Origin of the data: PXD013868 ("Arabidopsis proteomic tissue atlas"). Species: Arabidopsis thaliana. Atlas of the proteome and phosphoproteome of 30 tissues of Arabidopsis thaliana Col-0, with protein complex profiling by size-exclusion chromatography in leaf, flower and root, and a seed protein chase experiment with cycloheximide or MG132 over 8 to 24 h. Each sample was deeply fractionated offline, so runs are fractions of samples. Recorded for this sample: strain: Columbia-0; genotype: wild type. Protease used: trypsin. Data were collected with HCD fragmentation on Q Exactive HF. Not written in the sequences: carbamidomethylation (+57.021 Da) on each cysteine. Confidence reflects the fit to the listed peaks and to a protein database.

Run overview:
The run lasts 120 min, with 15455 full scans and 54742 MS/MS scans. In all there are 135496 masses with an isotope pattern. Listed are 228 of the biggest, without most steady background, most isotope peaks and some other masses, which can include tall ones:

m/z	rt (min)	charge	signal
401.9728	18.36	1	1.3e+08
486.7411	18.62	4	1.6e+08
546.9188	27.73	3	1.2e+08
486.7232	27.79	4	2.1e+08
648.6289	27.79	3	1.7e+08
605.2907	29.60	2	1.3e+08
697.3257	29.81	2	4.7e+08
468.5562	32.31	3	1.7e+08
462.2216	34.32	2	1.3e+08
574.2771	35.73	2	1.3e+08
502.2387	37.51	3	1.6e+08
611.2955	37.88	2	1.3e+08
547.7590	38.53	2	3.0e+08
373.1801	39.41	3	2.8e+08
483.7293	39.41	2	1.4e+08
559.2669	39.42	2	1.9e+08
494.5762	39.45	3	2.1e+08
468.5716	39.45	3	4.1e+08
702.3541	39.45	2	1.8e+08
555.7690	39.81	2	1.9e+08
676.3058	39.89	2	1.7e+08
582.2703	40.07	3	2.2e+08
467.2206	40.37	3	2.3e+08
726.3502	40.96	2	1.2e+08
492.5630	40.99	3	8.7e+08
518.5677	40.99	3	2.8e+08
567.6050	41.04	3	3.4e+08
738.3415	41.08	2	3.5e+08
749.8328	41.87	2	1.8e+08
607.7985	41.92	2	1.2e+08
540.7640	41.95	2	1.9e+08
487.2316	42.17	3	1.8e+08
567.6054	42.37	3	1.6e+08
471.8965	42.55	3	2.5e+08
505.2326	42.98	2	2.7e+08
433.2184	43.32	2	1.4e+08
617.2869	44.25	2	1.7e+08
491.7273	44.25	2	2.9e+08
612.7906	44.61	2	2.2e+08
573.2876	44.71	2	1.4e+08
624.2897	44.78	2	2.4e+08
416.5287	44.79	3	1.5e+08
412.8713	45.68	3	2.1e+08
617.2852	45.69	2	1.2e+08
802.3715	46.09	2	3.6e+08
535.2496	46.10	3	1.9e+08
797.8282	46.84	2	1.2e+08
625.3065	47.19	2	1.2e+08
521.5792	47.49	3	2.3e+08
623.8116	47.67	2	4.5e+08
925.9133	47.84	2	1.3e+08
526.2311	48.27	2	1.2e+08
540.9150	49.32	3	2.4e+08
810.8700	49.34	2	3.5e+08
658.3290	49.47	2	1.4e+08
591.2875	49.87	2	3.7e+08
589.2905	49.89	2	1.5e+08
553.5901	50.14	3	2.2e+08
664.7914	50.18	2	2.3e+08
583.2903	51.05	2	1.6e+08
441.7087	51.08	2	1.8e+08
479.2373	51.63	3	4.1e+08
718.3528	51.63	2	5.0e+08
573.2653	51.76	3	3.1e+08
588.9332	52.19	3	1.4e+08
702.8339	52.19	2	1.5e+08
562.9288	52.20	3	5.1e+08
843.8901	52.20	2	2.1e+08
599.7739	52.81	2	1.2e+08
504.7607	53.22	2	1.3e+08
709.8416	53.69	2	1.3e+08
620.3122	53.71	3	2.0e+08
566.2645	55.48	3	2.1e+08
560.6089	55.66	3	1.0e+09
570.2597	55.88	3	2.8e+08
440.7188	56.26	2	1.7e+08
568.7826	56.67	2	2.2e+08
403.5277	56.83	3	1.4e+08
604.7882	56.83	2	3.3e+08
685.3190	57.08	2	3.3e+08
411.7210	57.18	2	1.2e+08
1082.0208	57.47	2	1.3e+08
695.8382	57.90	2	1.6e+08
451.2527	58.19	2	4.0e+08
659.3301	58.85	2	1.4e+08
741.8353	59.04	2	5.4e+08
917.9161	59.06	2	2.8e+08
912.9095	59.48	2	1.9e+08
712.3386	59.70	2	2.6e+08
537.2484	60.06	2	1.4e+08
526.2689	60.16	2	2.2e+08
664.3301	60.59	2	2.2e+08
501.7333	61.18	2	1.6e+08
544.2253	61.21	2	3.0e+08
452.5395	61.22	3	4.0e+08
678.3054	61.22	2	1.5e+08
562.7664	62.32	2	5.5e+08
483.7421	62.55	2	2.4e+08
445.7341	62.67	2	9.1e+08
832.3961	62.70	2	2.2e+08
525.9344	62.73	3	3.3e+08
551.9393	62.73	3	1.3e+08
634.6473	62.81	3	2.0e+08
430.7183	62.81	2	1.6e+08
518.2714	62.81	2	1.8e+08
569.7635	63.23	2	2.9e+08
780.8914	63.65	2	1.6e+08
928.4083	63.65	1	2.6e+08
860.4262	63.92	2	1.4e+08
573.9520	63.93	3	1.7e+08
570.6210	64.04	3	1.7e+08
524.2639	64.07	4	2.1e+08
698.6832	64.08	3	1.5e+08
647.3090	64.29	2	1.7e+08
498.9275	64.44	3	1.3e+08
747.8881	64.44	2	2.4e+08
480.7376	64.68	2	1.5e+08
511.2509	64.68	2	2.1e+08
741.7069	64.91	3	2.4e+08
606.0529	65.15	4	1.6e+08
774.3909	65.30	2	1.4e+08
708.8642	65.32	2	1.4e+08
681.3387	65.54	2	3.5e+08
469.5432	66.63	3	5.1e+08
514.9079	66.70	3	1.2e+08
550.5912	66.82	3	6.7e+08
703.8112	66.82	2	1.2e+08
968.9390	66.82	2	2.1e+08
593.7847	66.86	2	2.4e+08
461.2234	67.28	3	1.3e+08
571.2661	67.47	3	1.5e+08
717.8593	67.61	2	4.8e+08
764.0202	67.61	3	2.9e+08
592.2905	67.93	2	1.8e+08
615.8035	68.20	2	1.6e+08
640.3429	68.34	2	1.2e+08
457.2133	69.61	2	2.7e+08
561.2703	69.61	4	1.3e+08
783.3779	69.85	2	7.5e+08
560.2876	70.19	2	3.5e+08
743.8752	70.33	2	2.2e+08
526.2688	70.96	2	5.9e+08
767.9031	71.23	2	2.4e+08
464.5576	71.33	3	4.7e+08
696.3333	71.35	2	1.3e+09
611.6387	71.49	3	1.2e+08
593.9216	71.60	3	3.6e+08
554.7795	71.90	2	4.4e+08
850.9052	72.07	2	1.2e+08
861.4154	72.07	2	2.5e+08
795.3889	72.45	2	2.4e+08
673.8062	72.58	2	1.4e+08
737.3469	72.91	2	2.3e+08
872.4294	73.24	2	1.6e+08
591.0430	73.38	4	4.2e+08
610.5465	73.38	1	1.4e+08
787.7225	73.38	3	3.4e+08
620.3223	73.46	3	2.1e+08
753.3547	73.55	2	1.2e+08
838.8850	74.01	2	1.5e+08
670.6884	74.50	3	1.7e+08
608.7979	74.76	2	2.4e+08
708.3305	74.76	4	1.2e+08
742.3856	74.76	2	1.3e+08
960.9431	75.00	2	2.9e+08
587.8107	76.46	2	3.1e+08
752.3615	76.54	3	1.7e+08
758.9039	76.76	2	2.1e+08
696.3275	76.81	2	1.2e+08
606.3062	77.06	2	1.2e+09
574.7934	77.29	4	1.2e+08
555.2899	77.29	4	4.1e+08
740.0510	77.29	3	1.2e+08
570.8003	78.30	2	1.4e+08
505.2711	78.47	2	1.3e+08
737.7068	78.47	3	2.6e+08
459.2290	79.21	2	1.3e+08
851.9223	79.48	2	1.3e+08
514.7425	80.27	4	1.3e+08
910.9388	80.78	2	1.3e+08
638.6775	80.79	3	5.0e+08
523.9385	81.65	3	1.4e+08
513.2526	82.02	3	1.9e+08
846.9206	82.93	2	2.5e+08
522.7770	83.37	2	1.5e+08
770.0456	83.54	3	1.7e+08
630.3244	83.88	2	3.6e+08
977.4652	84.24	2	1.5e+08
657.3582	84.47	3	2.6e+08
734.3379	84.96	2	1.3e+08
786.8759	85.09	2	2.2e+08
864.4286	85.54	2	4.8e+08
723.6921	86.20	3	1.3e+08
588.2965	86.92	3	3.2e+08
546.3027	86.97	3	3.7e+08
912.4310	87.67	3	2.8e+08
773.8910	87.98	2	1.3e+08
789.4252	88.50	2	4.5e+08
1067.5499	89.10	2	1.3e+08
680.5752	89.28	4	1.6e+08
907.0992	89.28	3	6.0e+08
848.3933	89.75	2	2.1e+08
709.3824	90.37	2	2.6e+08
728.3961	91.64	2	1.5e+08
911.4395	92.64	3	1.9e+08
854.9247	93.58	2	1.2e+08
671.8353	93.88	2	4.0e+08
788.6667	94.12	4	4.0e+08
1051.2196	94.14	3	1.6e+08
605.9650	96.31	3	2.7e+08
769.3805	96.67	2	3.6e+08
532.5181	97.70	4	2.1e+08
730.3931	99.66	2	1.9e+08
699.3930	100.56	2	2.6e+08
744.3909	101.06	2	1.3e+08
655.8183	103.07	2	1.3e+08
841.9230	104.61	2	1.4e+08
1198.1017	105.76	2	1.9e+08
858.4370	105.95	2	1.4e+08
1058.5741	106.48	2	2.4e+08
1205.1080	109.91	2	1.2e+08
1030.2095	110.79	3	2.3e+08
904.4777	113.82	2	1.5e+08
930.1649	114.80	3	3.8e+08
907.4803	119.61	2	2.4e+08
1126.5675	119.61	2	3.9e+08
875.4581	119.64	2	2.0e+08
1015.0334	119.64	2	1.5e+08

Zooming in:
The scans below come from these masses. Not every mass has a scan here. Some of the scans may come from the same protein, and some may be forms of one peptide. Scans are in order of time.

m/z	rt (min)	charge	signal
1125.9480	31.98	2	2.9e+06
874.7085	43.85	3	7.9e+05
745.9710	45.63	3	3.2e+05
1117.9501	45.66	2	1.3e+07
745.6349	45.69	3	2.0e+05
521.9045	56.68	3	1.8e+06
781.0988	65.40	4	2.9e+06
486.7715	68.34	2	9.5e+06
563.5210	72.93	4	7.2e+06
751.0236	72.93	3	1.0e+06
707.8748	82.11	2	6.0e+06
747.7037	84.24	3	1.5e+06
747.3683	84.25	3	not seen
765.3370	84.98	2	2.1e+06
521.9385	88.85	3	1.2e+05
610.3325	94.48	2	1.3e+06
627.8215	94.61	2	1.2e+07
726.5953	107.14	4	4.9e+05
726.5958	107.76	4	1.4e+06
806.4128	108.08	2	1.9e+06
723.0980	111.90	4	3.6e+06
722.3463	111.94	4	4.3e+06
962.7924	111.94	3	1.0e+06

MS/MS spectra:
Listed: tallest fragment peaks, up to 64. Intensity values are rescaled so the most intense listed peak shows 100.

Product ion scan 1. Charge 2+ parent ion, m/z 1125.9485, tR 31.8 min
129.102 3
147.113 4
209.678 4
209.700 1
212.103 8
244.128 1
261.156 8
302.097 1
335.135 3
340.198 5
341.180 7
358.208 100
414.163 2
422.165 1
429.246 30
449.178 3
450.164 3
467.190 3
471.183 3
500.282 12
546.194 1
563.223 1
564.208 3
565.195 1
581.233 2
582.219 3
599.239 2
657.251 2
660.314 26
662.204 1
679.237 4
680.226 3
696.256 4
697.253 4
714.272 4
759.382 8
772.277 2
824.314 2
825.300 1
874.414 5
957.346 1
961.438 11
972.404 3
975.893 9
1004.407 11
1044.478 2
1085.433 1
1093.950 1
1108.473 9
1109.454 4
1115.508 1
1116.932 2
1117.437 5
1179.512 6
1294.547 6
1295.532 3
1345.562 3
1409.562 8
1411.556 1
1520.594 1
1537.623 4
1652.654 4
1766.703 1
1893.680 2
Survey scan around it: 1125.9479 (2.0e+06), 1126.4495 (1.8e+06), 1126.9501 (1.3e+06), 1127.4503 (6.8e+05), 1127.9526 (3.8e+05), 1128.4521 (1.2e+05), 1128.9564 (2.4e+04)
Peaks accounted for: 358.21 y3; 429.25 y4; 660.31 y6; 500.28 y5; 961.44 y9; 1004.41 y19++; 1108.47 y10; 975.89 y18++; 759.38 y7; 212.10 internal PN; 1409.56 y13; 261.16 y2; 341.18 y3-NH3; 1179.51 y11; 1294.55 y12; 874.41 y8; 1117.44 precursor-NH3++; 340.20 y3-H2O; 1652.65 y15; 147.11 y1; 714.27 b7; 696.26 b7-H2O; 1537.62 y14; 582.22 b6-NH3; 1345.56 y13-CH4SO; 129.10 y1-H2O; 467.19 b5-H2O; 972.40 y19-CH4SO++; 581.23 b6-H2O; 599.24 b6; 414.16 internal PSND; 1044.48 y10-CH4SO; 1893.68 b18; 1116.93 precursor-H2O++; 824.31 b8-H2O; 657.25 internal PSNDQD; 302.10 internal DDA; 1520.59 y14-NH3; 1115.51 y11-CH4SO; 1093.95 precursor-CH4SO++; 1766.70 y16; 825.30 b8-NH3; 957.35 b9; 244.13 y2-NH3
Ranked matches:
  ENGPSNDQDDAM(+15.99)SDVCAAPNK - 0.99
From: TBCC domain-containing protein 1 (AXX17_At3g52470, A0A178VHF8)

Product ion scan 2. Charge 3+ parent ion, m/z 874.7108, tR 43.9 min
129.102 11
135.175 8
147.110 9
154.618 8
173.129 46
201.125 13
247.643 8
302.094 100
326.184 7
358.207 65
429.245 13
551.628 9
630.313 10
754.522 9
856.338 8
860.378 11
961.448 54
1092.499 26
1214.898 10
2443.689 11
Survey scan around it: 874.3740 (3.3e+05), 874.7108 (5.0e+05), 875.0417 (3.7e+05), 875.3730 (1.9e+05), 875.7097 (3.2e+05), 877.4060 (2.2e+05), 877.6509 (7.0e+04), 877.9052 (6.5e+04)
Peaks accounted for: 358.21 y3; 961.45 y9; 173.13 a2; 1092.50 y10; 429.25 y4; 201.13 b2; 129.10 y1-H2O; 630.31 b6; 147.11 y1
Ranked matches:
  ISGKEN(+0.98)GPSNDQDDAMSDVCAAPNK with an M+1 precursor - 0.85
From: TBCC domain-containing protein 1 (AXX17_At3g52470, A0A178VHF8)

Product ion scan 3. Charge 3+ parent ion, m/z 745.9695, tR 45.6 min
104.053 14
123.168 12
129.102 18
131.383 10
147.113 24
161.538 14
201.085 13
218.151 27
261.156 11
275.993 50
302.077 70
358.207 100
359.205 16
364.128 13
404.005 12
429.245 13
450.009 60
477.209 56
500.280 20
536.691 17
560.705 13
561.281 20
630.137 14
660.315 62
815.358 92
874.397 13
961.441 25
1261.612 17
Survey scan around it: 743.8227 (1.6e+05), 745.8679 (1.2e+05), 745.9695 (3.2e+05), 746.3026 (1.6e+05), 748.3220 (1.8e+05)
Peaks accounted for: 358.21 y3; 660.32 y6; 961.44 y9; 147.11 y1; 500.28 y5; 129.10 y1-H2O; 104.05 imm(M); 874.40 y8; 429.25 y4; 261.16 y2
Ranked matches:
  ENGPSNDQDDAMSDVCAAPNK with an M+1 precursor - 0.85
From: TBCC domain-containing protein 1 (AXX17_At3g52470, A0A178VHF8)

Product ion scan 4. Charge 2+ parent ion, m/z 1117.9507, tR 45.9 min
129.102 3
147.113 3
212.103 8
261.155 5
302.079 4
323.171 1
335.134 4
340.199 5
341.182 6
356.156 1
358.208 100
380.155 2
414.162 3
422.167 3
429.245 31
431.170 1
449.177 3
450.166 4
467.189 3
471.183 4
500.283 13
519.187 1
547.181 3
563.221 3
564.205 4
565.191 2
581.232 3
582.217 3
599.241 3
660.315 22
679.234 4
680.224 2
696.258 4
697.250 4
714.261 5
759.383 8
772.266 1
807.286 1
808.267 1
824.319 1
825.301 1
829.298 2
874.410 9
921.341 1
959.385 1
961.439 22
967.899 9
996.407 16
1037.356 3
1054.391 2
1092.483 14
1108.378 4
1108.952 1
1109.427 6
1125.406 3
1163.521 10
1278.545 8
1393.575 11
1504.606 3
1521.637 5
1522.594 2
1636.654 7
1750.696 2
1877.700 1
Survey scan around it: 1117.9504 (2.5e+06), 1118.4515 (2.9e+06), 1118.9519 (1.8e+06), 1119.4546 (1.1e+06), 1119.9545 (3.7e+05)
Relative to scan 1, this peptide measures about 16.00 Da lighter. Recurring here: that scan's y2, y3, y4, y5, y6, y7, y8 and y9. Moved by the same mass: scan 1's b18 to 1877.70, y10 to 1092.48, y11 to 1163.52, y12 to 1278.55, y13 to 1393.58.
Peaks accounted for: 358.21 y3; 429.25 y4; 660.32 y6; 961.44 y9; 996.41 y19++; 1092.48 y10; 500.28 y5; 1393.58 y13; 1163.52 y11; 967.90 y18++; 874.41 y8; 212.10 internal PN; 1278.55 y12; 759.38 y7; 1636.65 y15; 341.18 y3-NH3; 261.16 y2; 1521.64 y14; 340.20 y3-H2O; 696.26 b7-H2O; 697.25 b7-NH3; 1504.61 y14-NH3; 582.22 b6-NH3; 414.16 internal PSND; 129.10 y1-H2O; 599.24 b6; 1125.41 b11-H2O; 467.19 b5-H2O; 581.23 b6-H2O; 147.11 y1; 1750.70 y16; 380.16 b4-H2O; 356.16 internal NGPS; 1877.70 b18; 824.32 b8-H2O; 959.39 y18-NH3++; 1108.95 precursor-H2O++; 825.30 b8-NH3
Ranked matches:
  ENGPSNDQDDAMSDVCAAPNK - 0.99
From: TBCC domain-containing protein 1 (AXX17_At3g52470, A0A178VHF8)

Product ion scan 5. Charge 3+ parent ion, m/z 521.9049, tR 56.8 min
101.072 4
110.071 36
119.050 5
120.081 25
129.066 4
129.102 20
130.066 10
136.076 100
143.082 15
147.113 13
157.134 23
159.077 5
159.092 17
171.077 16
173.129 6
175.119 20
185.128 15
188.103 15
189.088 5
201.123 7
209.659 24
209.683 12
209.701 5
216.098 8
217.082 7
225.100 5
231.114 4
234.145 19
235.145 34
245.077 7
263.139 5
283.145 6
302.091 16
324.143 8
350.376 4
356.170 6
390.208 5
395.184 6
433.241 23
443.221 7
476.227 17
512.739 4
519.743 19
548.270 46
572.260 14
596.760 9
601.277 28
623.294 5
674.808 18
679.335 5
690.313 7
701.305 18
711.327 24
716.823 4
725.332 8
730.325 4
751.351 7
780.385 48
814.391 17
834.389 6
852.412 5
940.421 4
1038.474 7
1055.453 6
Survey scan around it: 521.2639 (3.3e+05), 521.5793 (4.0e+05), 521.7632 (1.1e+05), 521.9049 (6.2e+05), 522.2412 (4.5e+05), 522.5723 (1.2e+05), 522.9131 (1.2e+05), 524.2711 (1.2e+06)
Peaks accounted for: 136.08 imm(Y); 110.07 imm(H); 601.28 y9++; 120.08 imm(F); 175.12 y1; 519.74 y8++; 674.81 y10++; 701.31 y5; 476.23 y7++; 814.39 y6; 188.10 a2; 572.26 y4; 216.10 b2; 725.33 y11++; 1038.47 y8; 443.22 y3; 225.10 internal SH; 716.82 y11-NH3++
Ranked matches:
  NTFYSHLEEHMR - 0.99
From: TBCC domain-containing protein 1 (AXX17_At3g52470, A0A178VHF8)

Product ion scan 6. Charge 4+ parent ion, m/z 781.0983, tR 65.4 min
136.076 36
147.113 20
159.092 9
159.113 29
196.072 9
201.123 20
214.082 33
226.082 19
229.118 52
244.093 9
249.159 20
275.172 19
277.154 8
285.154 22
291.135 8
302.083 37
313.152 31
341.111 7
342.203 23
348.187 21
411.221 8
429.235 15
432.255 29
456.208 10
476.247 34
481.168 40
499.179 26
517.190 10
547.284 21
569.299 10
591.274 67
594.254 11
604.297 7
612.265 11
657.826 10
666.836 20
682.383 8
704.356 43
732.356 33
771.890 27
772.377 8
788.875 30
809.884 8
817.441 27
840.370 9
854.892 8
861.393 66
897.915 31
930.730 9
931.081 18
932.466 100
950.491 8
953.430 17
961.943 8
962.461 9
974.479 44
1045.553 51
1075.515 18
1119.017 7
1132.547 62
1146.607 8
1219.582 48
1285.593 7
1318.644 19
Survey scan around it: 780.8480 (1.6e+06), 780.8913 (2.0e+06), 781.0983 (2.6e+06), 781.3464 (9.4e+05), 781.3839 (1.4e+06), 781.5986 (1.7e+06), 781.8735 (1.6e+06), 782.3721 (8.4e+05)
Peaks accounted for: 136.08 imm(Y); 214.08 b3-H2O; 313.15 b4-H2O; 897.92 y16++; 788.88 y14++; 432.26 y4; 547.28 y5; 953.43 y17-NH3++; 159.09 imm(W); 930.73 y24+++; 772.38 y7-NH3; 961.94 y17++; 1119.02 y19++
Ranked matches:
  GSSVYSDSTWQQSMPHHQSSNELDGLSR with an M+1 precursor - 0.90
From: HnRNP-like protein (At4g26650, Q9SU99)

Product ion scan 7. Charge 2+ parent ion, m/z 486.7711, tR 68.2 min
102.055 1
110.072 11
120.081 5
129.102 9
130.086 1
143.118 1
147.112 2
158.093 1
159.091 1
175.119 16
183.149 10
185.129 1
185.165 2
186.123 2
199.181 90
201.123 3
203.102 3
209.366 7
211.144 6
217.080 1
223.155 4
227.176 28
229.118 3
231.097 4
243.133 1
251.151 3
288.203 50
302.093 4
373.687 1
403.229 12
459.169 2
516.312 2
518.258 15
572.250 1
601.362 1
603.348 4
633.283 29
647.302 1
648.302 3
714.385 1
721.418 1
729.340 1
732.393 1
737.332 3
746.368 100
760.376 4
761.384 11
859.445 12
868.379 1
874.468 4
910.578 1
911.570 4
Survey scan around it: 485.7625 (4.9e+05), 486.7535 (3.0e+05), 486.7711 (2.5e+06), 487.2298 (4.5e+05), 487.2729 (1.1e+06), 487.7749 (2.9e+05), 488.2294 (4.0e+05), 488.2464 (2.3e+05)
Peaks accounted for: 746.37 y6; 199.18 a2; 288.20 y2; 633.28 y5; 227.18 b2; 175.12 y1; 518.26 y4; 859.45 y7; 403.23 y3; 201.12 internal LD-CO; 229.12 internal LD; 459.17 internal LDDD; 729.34 y6-NH3; 373.69 y6++; 158.09 y1-NH3
Ranked matches:
  ILLDDDIR - 0.80
  LIIDDDLR - 0.20
Leucine and isoleucine cannot be told apart here.
From: Protein STRUBBELIG-RECEPTOR FAMILY 1 (SRF1, Q06BH3) (or a close relative)

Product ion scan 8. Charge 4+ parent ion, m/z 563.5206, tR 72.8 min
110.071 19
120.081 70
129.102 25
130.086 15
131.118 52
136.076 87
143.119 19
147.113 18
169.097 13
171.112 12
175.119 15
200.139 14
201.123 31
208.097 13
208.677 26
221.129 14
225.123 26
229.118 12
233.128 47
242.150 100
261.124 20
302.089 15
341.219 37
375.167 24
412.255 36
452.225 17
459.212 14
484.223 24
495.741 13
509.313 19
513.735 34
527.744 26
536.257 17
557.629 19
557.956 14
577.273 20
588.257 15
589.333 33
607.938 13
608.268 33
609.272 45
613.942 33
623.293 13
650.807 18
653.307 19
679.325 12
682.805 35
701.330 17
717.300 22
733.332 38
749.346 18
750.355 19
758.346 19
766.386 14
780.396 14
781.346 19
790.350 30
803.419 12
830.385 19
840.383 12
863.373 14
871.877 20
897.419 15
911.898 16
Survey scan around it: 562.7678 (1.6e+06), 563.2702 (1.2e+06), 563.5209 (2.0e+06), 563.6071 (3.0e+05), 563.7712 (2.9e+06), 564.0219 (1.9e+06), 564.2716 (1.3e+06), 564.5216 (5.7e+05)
Peaks accounted for: 242.15 b2; 136.08 imm(Y); 120.08 imm(F); 233.13 internal PY-CO; 609.27 y9++; 733.33 y11++; 341.22 b3; 412.26 b4; 682.81 y10++; 613.94 y14+++; 790.35 y12++; 225.12 b2-NH3; 527.74 y8++; 375.17 internal PYN; 484.22 y7++; 717.30 y5; 871.88 y13++; 261.12 internal PY; 577.27 y9-CH4SO++; 781.35 y12-H2O++; 830.39 y6; 110.07 imm(H); 143.12 internal VA-CO; 509.31 b5; 650.81 y10-CH4SO++; 452.23 y7-CH4SO++; 701.33 y11-CH4SO++; 911.90 y14-NH3++; 175.12 y1; 588.26 y4; 766.39 y6-CH4SO; 863.37 y13-NH3++; 459.21 y3; 495.74 y8-CH4SO++; 169.10 internal AP; 171.11 internal VA
Ranked matches:
  LQVAPYNTFYSHLEEHM(+15.99)R - 0.99
From: TBCC domain-containing protein 1 (AXX17_At3g52470, A0A178VHF8)

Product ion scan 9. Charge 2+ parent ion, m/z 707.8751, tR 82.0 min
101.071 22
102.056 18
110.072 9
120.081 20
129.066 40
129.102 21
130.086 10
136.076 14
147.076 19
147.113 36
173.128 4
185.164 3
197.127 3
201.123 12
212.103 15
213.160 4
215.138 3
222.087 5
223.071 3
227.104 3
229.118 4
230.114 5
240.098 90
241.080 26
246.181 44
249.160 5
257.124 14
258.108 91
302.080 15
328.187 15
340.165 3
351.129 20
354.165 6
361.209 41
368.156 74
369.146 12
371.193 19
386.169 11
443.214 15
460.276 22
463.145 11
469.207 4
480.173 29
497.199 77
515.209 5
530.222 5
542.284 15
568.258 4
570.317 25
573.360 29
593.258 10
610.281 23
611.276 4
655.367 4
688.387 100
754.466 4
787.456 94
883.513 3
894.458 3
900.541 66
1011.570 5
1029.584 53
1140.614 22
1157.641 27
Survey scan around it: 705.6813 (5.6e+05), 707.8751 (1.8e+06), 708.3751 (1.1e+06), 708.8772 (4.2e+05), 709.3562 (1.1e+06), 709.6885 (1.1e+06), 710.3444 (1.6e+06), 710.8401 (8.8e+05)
Peaks accounted for: 688.39 y6; 787.46 y7; 258.11 b2; 240.10 b2-H2O; 497.20 b4-H2O; 368.16 b3-H2O; 900.54 y8; 1029.58 y9; 246.18 y2; 361.21 y3; 147.11 y1; 573.36 y5; 1157.64 y10; 241.08 b2-NH3; 570.32 y10-H2O++; 610.28 b5-H2O; 1140.61 y10-NH3; 101.07 imm(Q); 460.28 y4; 129.10 y1-H2O; 371.19 internal QEL; 102.06 a1; 328.19 internal LVD; 443.21 internal DLVD; 257.12 internal QQ; 201.12 internal DL-CO; 386.17 b3; 130.09 y1-NH3; 230.11 a2; 515.21 b4; 1011.57 y9-H2O; 229.12 internal DL; 213.16 internal LV; 883.51 y8-NH3; 185.16 internal LV-CO
Ranked matches:
  EQQELVDLVDVK - 0.99
From: Indole-3-acetic acid-amido synthetase GH3.5 (GH3.5, O81829) (or a close relative)

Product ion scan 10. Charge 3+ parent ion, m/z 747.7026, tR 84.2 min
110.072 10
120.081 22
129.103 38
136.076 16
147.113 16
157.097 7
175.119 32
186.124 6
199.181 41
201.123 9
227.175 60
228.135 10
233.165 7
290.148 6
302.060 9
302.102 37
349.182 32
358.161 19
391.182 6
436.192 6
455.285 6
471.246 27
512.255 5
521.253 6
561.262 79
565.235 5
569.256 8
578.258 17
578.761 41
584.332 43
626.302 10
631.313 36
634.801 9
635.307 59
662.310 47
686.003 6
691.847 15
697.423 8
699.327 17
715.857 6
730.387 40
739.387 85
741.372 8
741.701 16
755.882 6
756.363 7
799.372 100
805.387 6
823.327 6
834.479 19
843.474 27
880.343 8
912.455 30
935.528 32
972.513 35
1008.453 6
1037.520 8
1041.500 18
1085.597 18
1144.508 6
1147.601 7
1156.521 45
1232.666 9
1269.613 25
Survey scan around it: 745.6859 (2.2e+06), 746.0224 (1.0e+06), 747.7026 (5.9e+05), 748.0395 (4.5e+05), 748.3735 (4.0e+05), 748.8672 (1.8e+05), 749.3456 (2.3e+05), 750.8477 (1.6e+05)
Peaks accounted for: 635.31 b11++ 13C; 578.76 b10++ 13C; 730.39 y6; 631.31 y5; 972.51 y8; 175.12 y1; 843.47 y7; 120.08 imm(F); 1085.60 y9; 578.26 b10++; 699.33 b12++; 741.70 precursor-NH3+++; 110.07 imm(H); 634.80 b11++; 1232.67 y10; 741.37 precursor-H2O+++; 880.34 b8; 569.26 b10-H2O++; 157.10 a2; 805.39 b14++; 290.15 y2; 823.33 b7; 455.29 internal LELV; 1008.45 b9; 436.19 b4; 565.24 b5
Ranked matches:
  SPNHEEEGKFLELVNNIDR with an M+1 precursor - 0.99
From: Protein STRUBBELIG-RECEPTOR FAMILY 1 (SRF1, Q06BH3)

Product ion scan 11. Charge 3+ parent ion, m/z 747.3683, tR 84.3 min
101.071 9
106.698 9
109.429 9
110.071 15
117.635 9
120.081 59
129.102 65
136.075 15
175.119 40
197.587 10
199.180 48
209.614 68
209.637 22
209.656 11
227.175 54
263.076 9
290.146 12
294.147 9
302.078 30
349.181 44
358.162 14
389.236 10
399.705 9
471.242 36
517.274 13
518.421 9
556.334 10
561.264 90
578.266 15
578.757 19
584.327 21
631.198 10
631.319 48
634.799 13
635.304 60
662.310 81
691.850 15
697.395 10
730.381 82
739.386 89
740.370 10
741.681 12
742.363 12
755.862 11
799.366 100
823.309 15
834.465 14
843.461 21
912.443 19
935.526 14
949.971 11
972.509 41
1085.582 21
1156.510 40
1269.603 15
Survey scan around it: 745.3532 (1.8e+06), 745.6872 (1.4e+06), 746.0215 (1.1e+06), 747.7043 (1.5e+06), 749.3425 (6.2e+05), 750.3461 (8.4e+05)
Peaks accounted for: 730.38 y6; 120.08 imm(F); 631.32 y5; 972.51 y8; 175.12 y1; 843.46 y7; 1085.58 y9; 110.07 imm(H); 823.31 b7; 578.27 b10++; 517.27 y4; 634.80 b11++; 741.68 precursor-NH3+++; 290.15 y2; 755.86 b13++
Ranked matches:
  SPNHEEEGKFLELVNNIDR - 0.99
From: Protein STRUBBELIG-RECEPTOR FAMILY 1 (SRF1, Q06BH3)

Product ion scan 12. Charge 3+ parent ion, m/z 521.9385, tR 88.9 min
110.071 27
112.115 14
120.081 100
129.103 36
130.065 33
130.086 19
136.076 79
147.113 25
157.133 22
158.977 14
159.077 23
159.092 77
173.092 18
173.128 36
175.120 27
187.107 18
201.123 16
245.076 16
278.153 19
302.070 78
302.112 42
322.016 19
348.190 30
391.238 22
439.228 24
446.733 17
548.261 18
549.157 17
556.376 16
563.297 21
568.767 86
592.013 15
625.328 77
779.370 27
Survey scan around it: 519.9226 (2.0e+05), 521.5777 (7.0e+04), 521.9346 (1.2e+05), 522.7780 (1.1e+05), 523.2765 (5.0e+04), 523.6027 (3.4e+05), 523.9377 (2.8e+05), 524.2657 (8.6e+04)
Peaks accounted for: 136.08 imm(Y); 625.33 y5; 159.09 imm(W); 129.10 y1-H2O; 348.19 internal AYL; 110.07 imm(H); 147.11 y1; 439.23 b4; 391.24 y3; 563.30 y9++; 130.09 y1-NH3; 278.15 y2
Ranked matches:
  TSHLLNSWAYLMK - 0.85
From: Calmodulin-binding transcription activator 5 (CAMTA5, O23463)

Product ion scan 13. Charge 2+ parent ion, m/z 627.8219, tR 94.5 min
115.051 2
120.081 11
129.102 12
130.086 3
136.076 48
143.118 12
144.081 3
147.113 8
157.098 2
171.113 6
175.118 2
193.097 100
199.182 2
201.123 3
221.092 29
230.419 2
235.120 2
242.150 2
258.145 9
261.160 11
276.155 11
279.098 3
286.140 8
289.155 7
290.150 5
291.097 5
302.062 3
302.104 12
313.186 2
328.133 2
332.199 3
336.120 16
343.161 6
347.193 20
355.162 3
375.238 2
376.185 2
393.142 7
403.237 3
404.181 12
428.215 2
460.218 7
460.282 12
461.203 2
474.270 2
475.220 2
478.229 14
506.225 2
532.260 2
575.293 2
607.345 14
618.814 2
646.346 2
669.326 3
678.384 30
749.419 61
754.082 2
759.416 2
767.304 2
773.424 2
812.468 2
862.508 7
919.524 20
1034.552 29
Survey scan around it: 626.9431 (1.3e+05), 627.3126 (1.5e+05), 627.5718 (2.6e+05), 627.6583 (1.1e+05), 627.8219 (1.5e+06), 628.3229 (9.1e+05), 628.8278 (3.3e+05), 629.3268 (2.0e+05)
Peaks accounted for: 193.10 a2; 749.42 y7; 136.08 imm(Y); 678.38 y6; 1034.55 y10; 221.09 b2; 919.52 y9; 347.19 y3; 336.12 b3; 607.35 y5; 478.23 a5; 129.10 y1-H2O; 143.12 internal GL-CO; 460.28 y4; 261.16 internal FL; 120.08 imm(F); 276.16 y2; 258.15 y2-H2O; 286.14 internal DGL; 147.11 y1; 862.51 y8; 393.14 b4; 171.11 internal GL; 290.15 internal AAF; 332.20 internal AFL; 130.09 y1-NH3; 279.10 internal YD; 403.24 internal LAAF; 618.81 precursor-H2O++; 506.23 b5; 313.19 internal GLAA; 242.15 internal GLA
Ranked matches:
  GYDGLAAFLAEK - 0.99
From: Calmodulin-binding transcription activator 5 (CAMTA5, O23463)

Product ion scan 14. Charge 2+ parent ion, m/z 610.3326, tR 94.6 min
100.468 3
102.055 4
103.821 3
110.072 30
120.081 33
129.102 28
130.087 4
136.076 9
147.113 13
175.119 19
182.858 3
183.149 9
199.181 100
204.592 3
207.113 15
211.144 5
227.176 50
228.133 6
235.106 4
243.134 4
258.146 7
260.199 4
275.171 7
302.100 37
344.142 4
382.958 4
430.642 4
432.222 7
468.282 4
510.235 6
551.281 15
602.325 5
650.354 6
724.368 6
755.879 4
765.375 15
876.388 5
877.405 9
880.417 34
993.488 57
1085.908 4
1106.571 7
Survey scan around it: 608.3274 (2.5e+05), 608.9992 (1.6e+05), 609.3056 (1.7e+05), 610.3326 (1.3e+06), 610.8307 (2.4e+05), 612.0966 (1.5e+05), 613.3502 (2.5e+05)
Peaks accounted for: 199.18 a2; 993.49 y8; 227.18 b2; 120.08 imm(F); 129.10 y1-H2O; 765.38 y6; 551.28 y4; 147.11 y1; 275.17 y2; 258.15 y2-NH3; 1106.57 y9; 650.35 y5; 344.14 internal LDD; 102.06 imm(E); 130.09 y1-NH3
Ranked matches:
  LLLDDVFEQK - 0.99
From: Hypersensitive-induced response protein 1 (HIR1, Q9FM19)

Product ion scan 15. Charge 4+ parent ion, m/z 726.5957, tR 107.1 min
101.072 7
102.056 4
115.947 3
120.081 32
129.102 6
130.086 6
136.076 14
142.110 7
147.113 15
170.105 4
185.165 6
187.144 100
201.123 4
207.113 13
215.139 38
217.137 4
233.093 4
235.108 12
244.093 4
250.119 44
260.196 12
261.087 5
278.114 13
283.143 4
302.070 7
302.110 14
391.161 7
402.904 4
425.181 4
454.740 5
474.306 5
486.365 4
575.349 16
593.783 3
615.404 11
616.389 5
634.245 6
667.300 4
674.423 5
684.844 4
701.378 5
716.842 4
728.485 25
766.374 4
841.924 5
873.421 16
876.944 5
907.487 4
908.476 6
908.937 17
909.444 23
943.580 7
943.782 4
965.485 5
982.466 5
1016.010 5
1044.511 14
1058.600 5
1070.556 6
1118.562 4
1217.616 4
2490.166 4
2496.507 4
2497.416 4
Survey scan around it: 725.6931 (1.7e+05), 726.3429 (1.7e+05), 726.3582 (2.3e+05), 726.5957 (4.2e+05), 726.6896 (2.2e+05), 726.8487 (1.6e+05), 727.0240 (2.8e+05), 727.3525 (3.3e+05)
Peaks accounted for: 250.12 a2; 120.08 imm(F); 909.44 y15++ 13C; 908.94 y15++; 873.42 y14++; 136.08 imm(Y); 1044.51 y18++; 278.11 b2; 101.07 imm(Q); 391.16 internal FDQ; 908.48 y7; 1016.01 y17++; 965.49 y16++; 454.74 y7++; 876.94 y15-CH4SO++; 261.09 b2-NH3; 667.30 y10++; 766.37 y12++; 684.84 y11-CH4SO++; 425.18 b3; 716.84 y11++; 593.78 y9++
Ranked matches:
  NYFDQFGTIADVVVM(+15.99)YDHNTQRPR with an M+1 precursor - 0.98
From: HnRNP-like protein (At4g26650, Q9SU99)

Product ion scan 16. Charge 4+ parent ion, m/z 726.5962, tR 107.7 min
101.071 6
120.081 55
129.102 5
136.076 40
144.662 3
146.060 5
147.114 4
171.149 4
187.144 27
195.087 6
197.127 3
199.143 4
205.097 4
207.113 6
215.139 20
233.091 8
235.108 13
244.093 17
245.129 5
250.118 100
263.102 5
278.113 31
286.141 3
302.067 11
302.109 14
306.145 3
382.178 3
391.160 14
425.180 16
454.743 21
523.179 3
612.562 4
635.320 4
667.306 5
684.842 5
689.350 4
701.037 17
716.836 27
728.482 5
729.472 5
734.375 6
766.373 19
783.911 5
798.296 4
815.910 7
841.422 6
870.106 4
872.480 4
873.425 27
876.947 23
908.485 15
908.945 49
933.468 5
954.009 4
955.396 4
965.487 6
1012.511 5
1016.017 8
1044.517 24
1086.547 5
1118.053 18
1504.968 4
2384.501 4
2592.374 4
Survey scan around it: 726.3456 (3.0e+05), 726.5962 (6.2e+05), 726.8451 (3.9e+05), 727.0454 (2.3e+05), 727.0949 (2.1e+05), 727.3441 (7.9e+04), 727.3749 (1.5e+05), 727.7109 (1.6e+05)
Peaks accounted for: 250.12 a2; 120.08 imm(F); 908.95 y15++; 136.08 imm(Y); 278.11 b2; 873.43 y14++; 187.14 internal TI-CO; 716.84 y11++; 1044.52 y18++; 876.95 y15-CH4SO++; 454.74 y7++; 215.14 internal TI; 766.37 y12++; 1118.05 y19++; 244.09 internal DQ; 425.18 b3; 908.49 y7; 391.16 internal FDQ; 235.11 internal FD-CO; 1016.02 y17++; 815.91 y13++; 965.49 y16++; 101.07 imm(Q); 841.42 y14-CH4SO++; 734.38 y12-CH4SO++; 783.91 y13-CH4SO++; 684.84 y11-CH4SO++; 667.31 y10++; 263.10 internal FD; 171.15 internal VV-CO; 955.40 b8-H2O; 205.10 internal FG; 199.14 internal VV; 306.15 internal FGT; 286.14 internal ADV; 197.13 internal TI-H2O; 523.18 b4-NH3
Ranked matches:
  NYFDQFGTIADVVVM(+15.99)YDHNTQRPR with an M+1 precursor - 0.99
From: HnRNP-like protein (At4g26650, Q9SU99)

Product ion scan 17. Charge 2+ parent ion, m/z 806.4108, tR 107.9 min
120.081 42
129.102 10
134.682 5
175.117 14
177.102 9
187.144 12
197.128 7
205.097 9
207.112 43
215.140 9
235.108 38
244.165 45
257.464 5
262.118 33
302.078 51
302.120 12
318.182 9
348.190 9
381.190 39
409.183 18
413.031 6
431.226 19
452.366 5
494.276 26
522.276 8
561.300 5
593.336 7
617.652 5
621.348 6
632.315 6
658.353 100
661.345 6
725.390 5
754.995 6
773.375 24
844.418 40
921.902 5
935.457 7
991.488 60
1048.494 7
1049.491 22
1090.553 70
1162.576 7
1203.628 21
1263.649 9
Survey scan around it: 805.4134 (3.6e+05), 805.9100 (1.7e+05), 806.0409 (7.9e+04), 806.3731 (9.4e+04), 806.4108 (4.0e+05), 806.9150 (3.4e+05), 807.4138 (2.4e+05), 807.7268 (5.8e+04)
Peaks accounted for: 658.35 y6; 1090.55 y10; 991.49 y9; 120.08 imm(F); 844.42 y8; 381.19 a4; 262.12 b3; 494.28 a5; 773.38 y7; 1203.63 y11; 409.18 b4; 175.12 y1; 177.10 a2; 318.18 internal GFI; 205.10 b2; 522.28 b5; 621.35 b6; 561.30 y5
Ranked matches:
  GFGFIVFADPSVAER - 0.99
From: HnRNP-like protein (At4g26650, Q9SU99)

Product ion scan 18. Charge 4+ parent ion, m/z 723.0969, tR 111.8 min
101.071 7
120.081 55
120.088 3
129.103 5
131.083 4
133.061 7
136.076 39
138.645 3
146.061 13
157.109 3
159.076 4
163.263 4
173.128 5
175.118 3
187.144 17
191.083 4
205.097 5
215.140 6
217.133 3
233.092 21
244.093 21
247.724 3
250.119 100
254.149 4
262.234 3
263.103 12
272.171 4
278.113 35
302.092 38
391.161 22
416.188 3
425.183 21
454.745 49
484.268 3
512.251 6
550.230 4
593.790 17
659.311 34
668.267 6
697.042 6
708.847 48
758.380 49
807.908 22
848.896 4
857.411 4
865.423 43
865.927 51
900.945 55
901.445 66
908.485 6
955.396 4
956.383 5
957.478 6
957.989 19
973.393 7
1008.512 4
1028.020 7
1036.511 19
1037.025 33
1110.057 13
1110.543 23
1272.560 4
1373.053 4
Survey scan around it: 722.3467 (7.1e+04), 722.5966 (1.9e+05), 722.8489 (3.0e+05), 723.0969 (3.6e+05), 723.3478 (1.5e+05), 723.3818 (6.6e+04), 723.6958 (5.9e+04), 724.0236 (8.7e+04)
Peaks accounted for: 250.12 a2; 901.45 y15++ 13C; 900.95 y15++; 120.08 imm(F); 865.93 y14++ 13C; 454.75 y7++; 758.38 y12++; 708.85 y11++; 865.42 y14++; 136.08 imm(Y); 278.11 b2; 659.31 y10++; 391.16 internal FDQ; 807.91 y13++; 425.18 b3; 244.09 internal DQ; 1036.51 y18++; 187.14 internal TI-CO; 593.79 y9++; 1110.06 y19++; 263.10 internal FD; 101.07 imm(Q); 1028.02 y18-NH3++; 973.39 b8; 908.49 y7; 957.48 y16++; 668.27 b5; 215.14 internal TI; 512.25 y8++; 205.10 internal FG; 956.38 b8-NH3; 1272.56 b11; 272.17 y2; 955.40 b8-H2O; 159.08 internal GT; 131.08 internal GT-CO; 157.11 y1-H2O; 175.12 y1
Ranked matches:
  NYFDQFGTIADVVVMYDHNTQRPR with an M+3 precursor - 0.99
From: HnRNP-like protein (At4g26650, Q9SU99)

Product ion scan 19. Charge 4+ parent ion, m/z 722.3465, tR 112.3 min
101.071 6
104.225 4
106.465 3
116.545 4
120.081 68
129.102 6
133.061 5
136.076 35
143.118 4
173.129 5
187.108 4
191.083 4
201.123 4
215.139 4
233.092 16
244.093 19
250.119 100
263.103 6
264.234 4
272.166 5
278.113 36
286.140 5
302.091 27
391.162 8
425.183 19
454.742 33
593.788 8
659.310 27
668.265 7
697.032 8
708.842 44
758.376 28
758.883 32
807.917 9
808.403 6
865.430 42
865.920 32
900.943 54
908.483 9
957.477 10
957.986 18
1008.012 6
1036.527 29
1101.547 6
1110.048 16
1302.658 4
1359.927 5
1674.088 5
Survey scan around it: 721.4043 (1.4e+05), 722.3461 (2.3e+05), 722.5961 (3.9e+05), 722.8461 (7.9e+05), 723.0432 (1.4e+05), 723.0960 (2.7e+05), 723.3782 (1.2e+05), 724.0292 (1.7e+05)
Peaks accounted for: 250.12 a2; 120.08 imm(F); 900.94 y15++; 708.84 y11++; 865.43 y14++; 278.11 b2; 136.08 imm(Y); 454.74 y7++; 758.88 y12++ 13C; 1036.53 y18++; 758.38 y12++; 659.31 y10++; 244.09 internal DQ; 425.18 b3; 957.99 y16++ 13C; 1110.05 y19++; 957.48 y16++; 908.48 y7; 807.92 y13++; 391.16 internal FDQ; 593.79 y9++; 668.27 b5; 101.07 imm(Q); 263.10 internal FD; 1008.01 y17++; 1101.55 y19-NH3++; 286.14 internal ADV; 215.14 internal TI
Ranked matches:
  NYFDQFGTIADVVVMYDHNTQRPR - 0.99
From: HnRNP-like protein (At4g26650, Q9SU99)

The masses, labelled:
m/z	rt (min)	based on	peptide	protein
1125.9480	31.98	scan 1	ENGPSNDQDDAM(+15.99)SDVCAAPNK	TBCC domain-containing protein 1 (A0A178VHF8)
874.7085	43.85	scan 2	ISGKEN(+0.98)GPSNDQDDAMSDVCAAPNK with an M+1 precursor	TBCC domain-containing protein 1 (A0A178VHF8)
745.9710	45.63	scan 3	ENGPSNDQDDAMSDVCAAPNK with an M+1 precursor	TBCC domain-containing protein 1 (A0A178VHF8)
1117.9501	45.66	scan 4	ENGPSNDQDDAMSDVCAAPNK	TBCC domain-containing protein 1 (A0A178VHF8)
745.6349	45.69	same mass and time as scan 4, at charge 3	ENGPSNDQDDAMSDVCAAPNK	TBCC domain-containing protein 1 (A0A178VHF8)
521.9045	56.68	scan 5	NTFYSHLEEHMR	TBCC domain-containing protein 1 (A0A178VHF8)
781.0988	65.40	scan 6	GSSVYSDSTWQQSMPHHQSSNELDGLSR with an M+1 precursor	HnRNP-like protein (Q9SU99)
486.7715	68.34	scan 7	ILLDDDIR (I or L uncertain)	SRF1 (or a close relative)
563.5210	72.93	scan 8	LQVAPYNTFYSHLEEHM(+15.99)R	TBCC domain-containing protein 1 (A0A178VHF8)
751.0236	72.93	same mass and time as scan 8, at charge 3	LQVAPYNTFYSHLEEHM(+15.99)R	TBCC domain-containing protein 1 (A0A178VHF8)
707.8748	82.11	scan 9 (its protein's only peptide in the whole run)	EQQELVDLVDVK	GH3.5 (or a close relative) (rests on one peptide)
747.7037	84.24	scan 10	SPNHEEEGKFLELVNNIDR with an M+1 precursor	SRF1
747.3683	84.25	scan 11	SPNHEEEGKFLELVNNIDR	SRF1
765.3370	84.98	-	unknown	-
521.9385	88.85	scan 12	TSHLLNSWAYLMK	CAMTA5
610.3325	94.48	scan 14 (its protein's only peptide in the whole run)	LLLDDVFEQK	HIR1 (rests on one peptide)
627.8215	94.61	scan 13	GYDGLAAFLAEK	CAMTA5
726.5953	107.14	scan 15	NYFDQFGTIADVVVM(+15.99)YDHNTQRPR with an M+1 precursor	HnRNP-like protein (Q9SU99)
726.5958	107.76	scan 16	NYFDQFGTIADVVVM(+15.99)YDHNTQRPR with an M+1 precursor	HnRNP-like protein (Q9SU99)
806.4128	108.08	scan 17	GFGFIVFADPSVAER	HnRNP-like protein (Q9SU99)
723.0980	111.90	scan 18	NYFDQFGTIADVVVMYDHNTQRPR with an M+3 precursor	HnRNP-like protein (Q9SU99)
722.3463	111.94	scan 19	NYFDQFGTIADVVVMYDHNTQRPR	HnRNP-like protein (Q9SU99)
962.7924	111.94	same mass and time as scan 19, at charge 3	NYFDQFGTIADVVVMYDHNTQRPR	HnRNP-like protein (Q9SU99)

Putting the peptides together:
- Scans 1, 2, 3, 4, 5 and 8: 4 peptides of TBCC domain-containing protein 1 (AXX17_At3g52470, A0A178VHF8). These scans cover residues 321-345 and 458-475 of its 880 residues.
- Scans 6, 15, 16, 17, 18 and 19: 3 peptides of HnRNP-like protein (At4g26650, Q9SU99). These scans cover residues 50-64, 133-156 and 383-410 of its 524 residues.
- Scans 7, 10 and 11: 2 peptides of Protein STRUBBELIG-RECEPTOR FAMILY 1 (SRF1, Q06BH3). These scans cover residues 512-530 and 612-619 of its 775 residues. 1 of the peptides could also come from a close relative.
- Scans 12 and 13: 2 peptides of Calmodulin-binding transcription activator 5 (CAMTA5, O23463). These scans cover residues 521-533 and 662-673 of its 923 residues.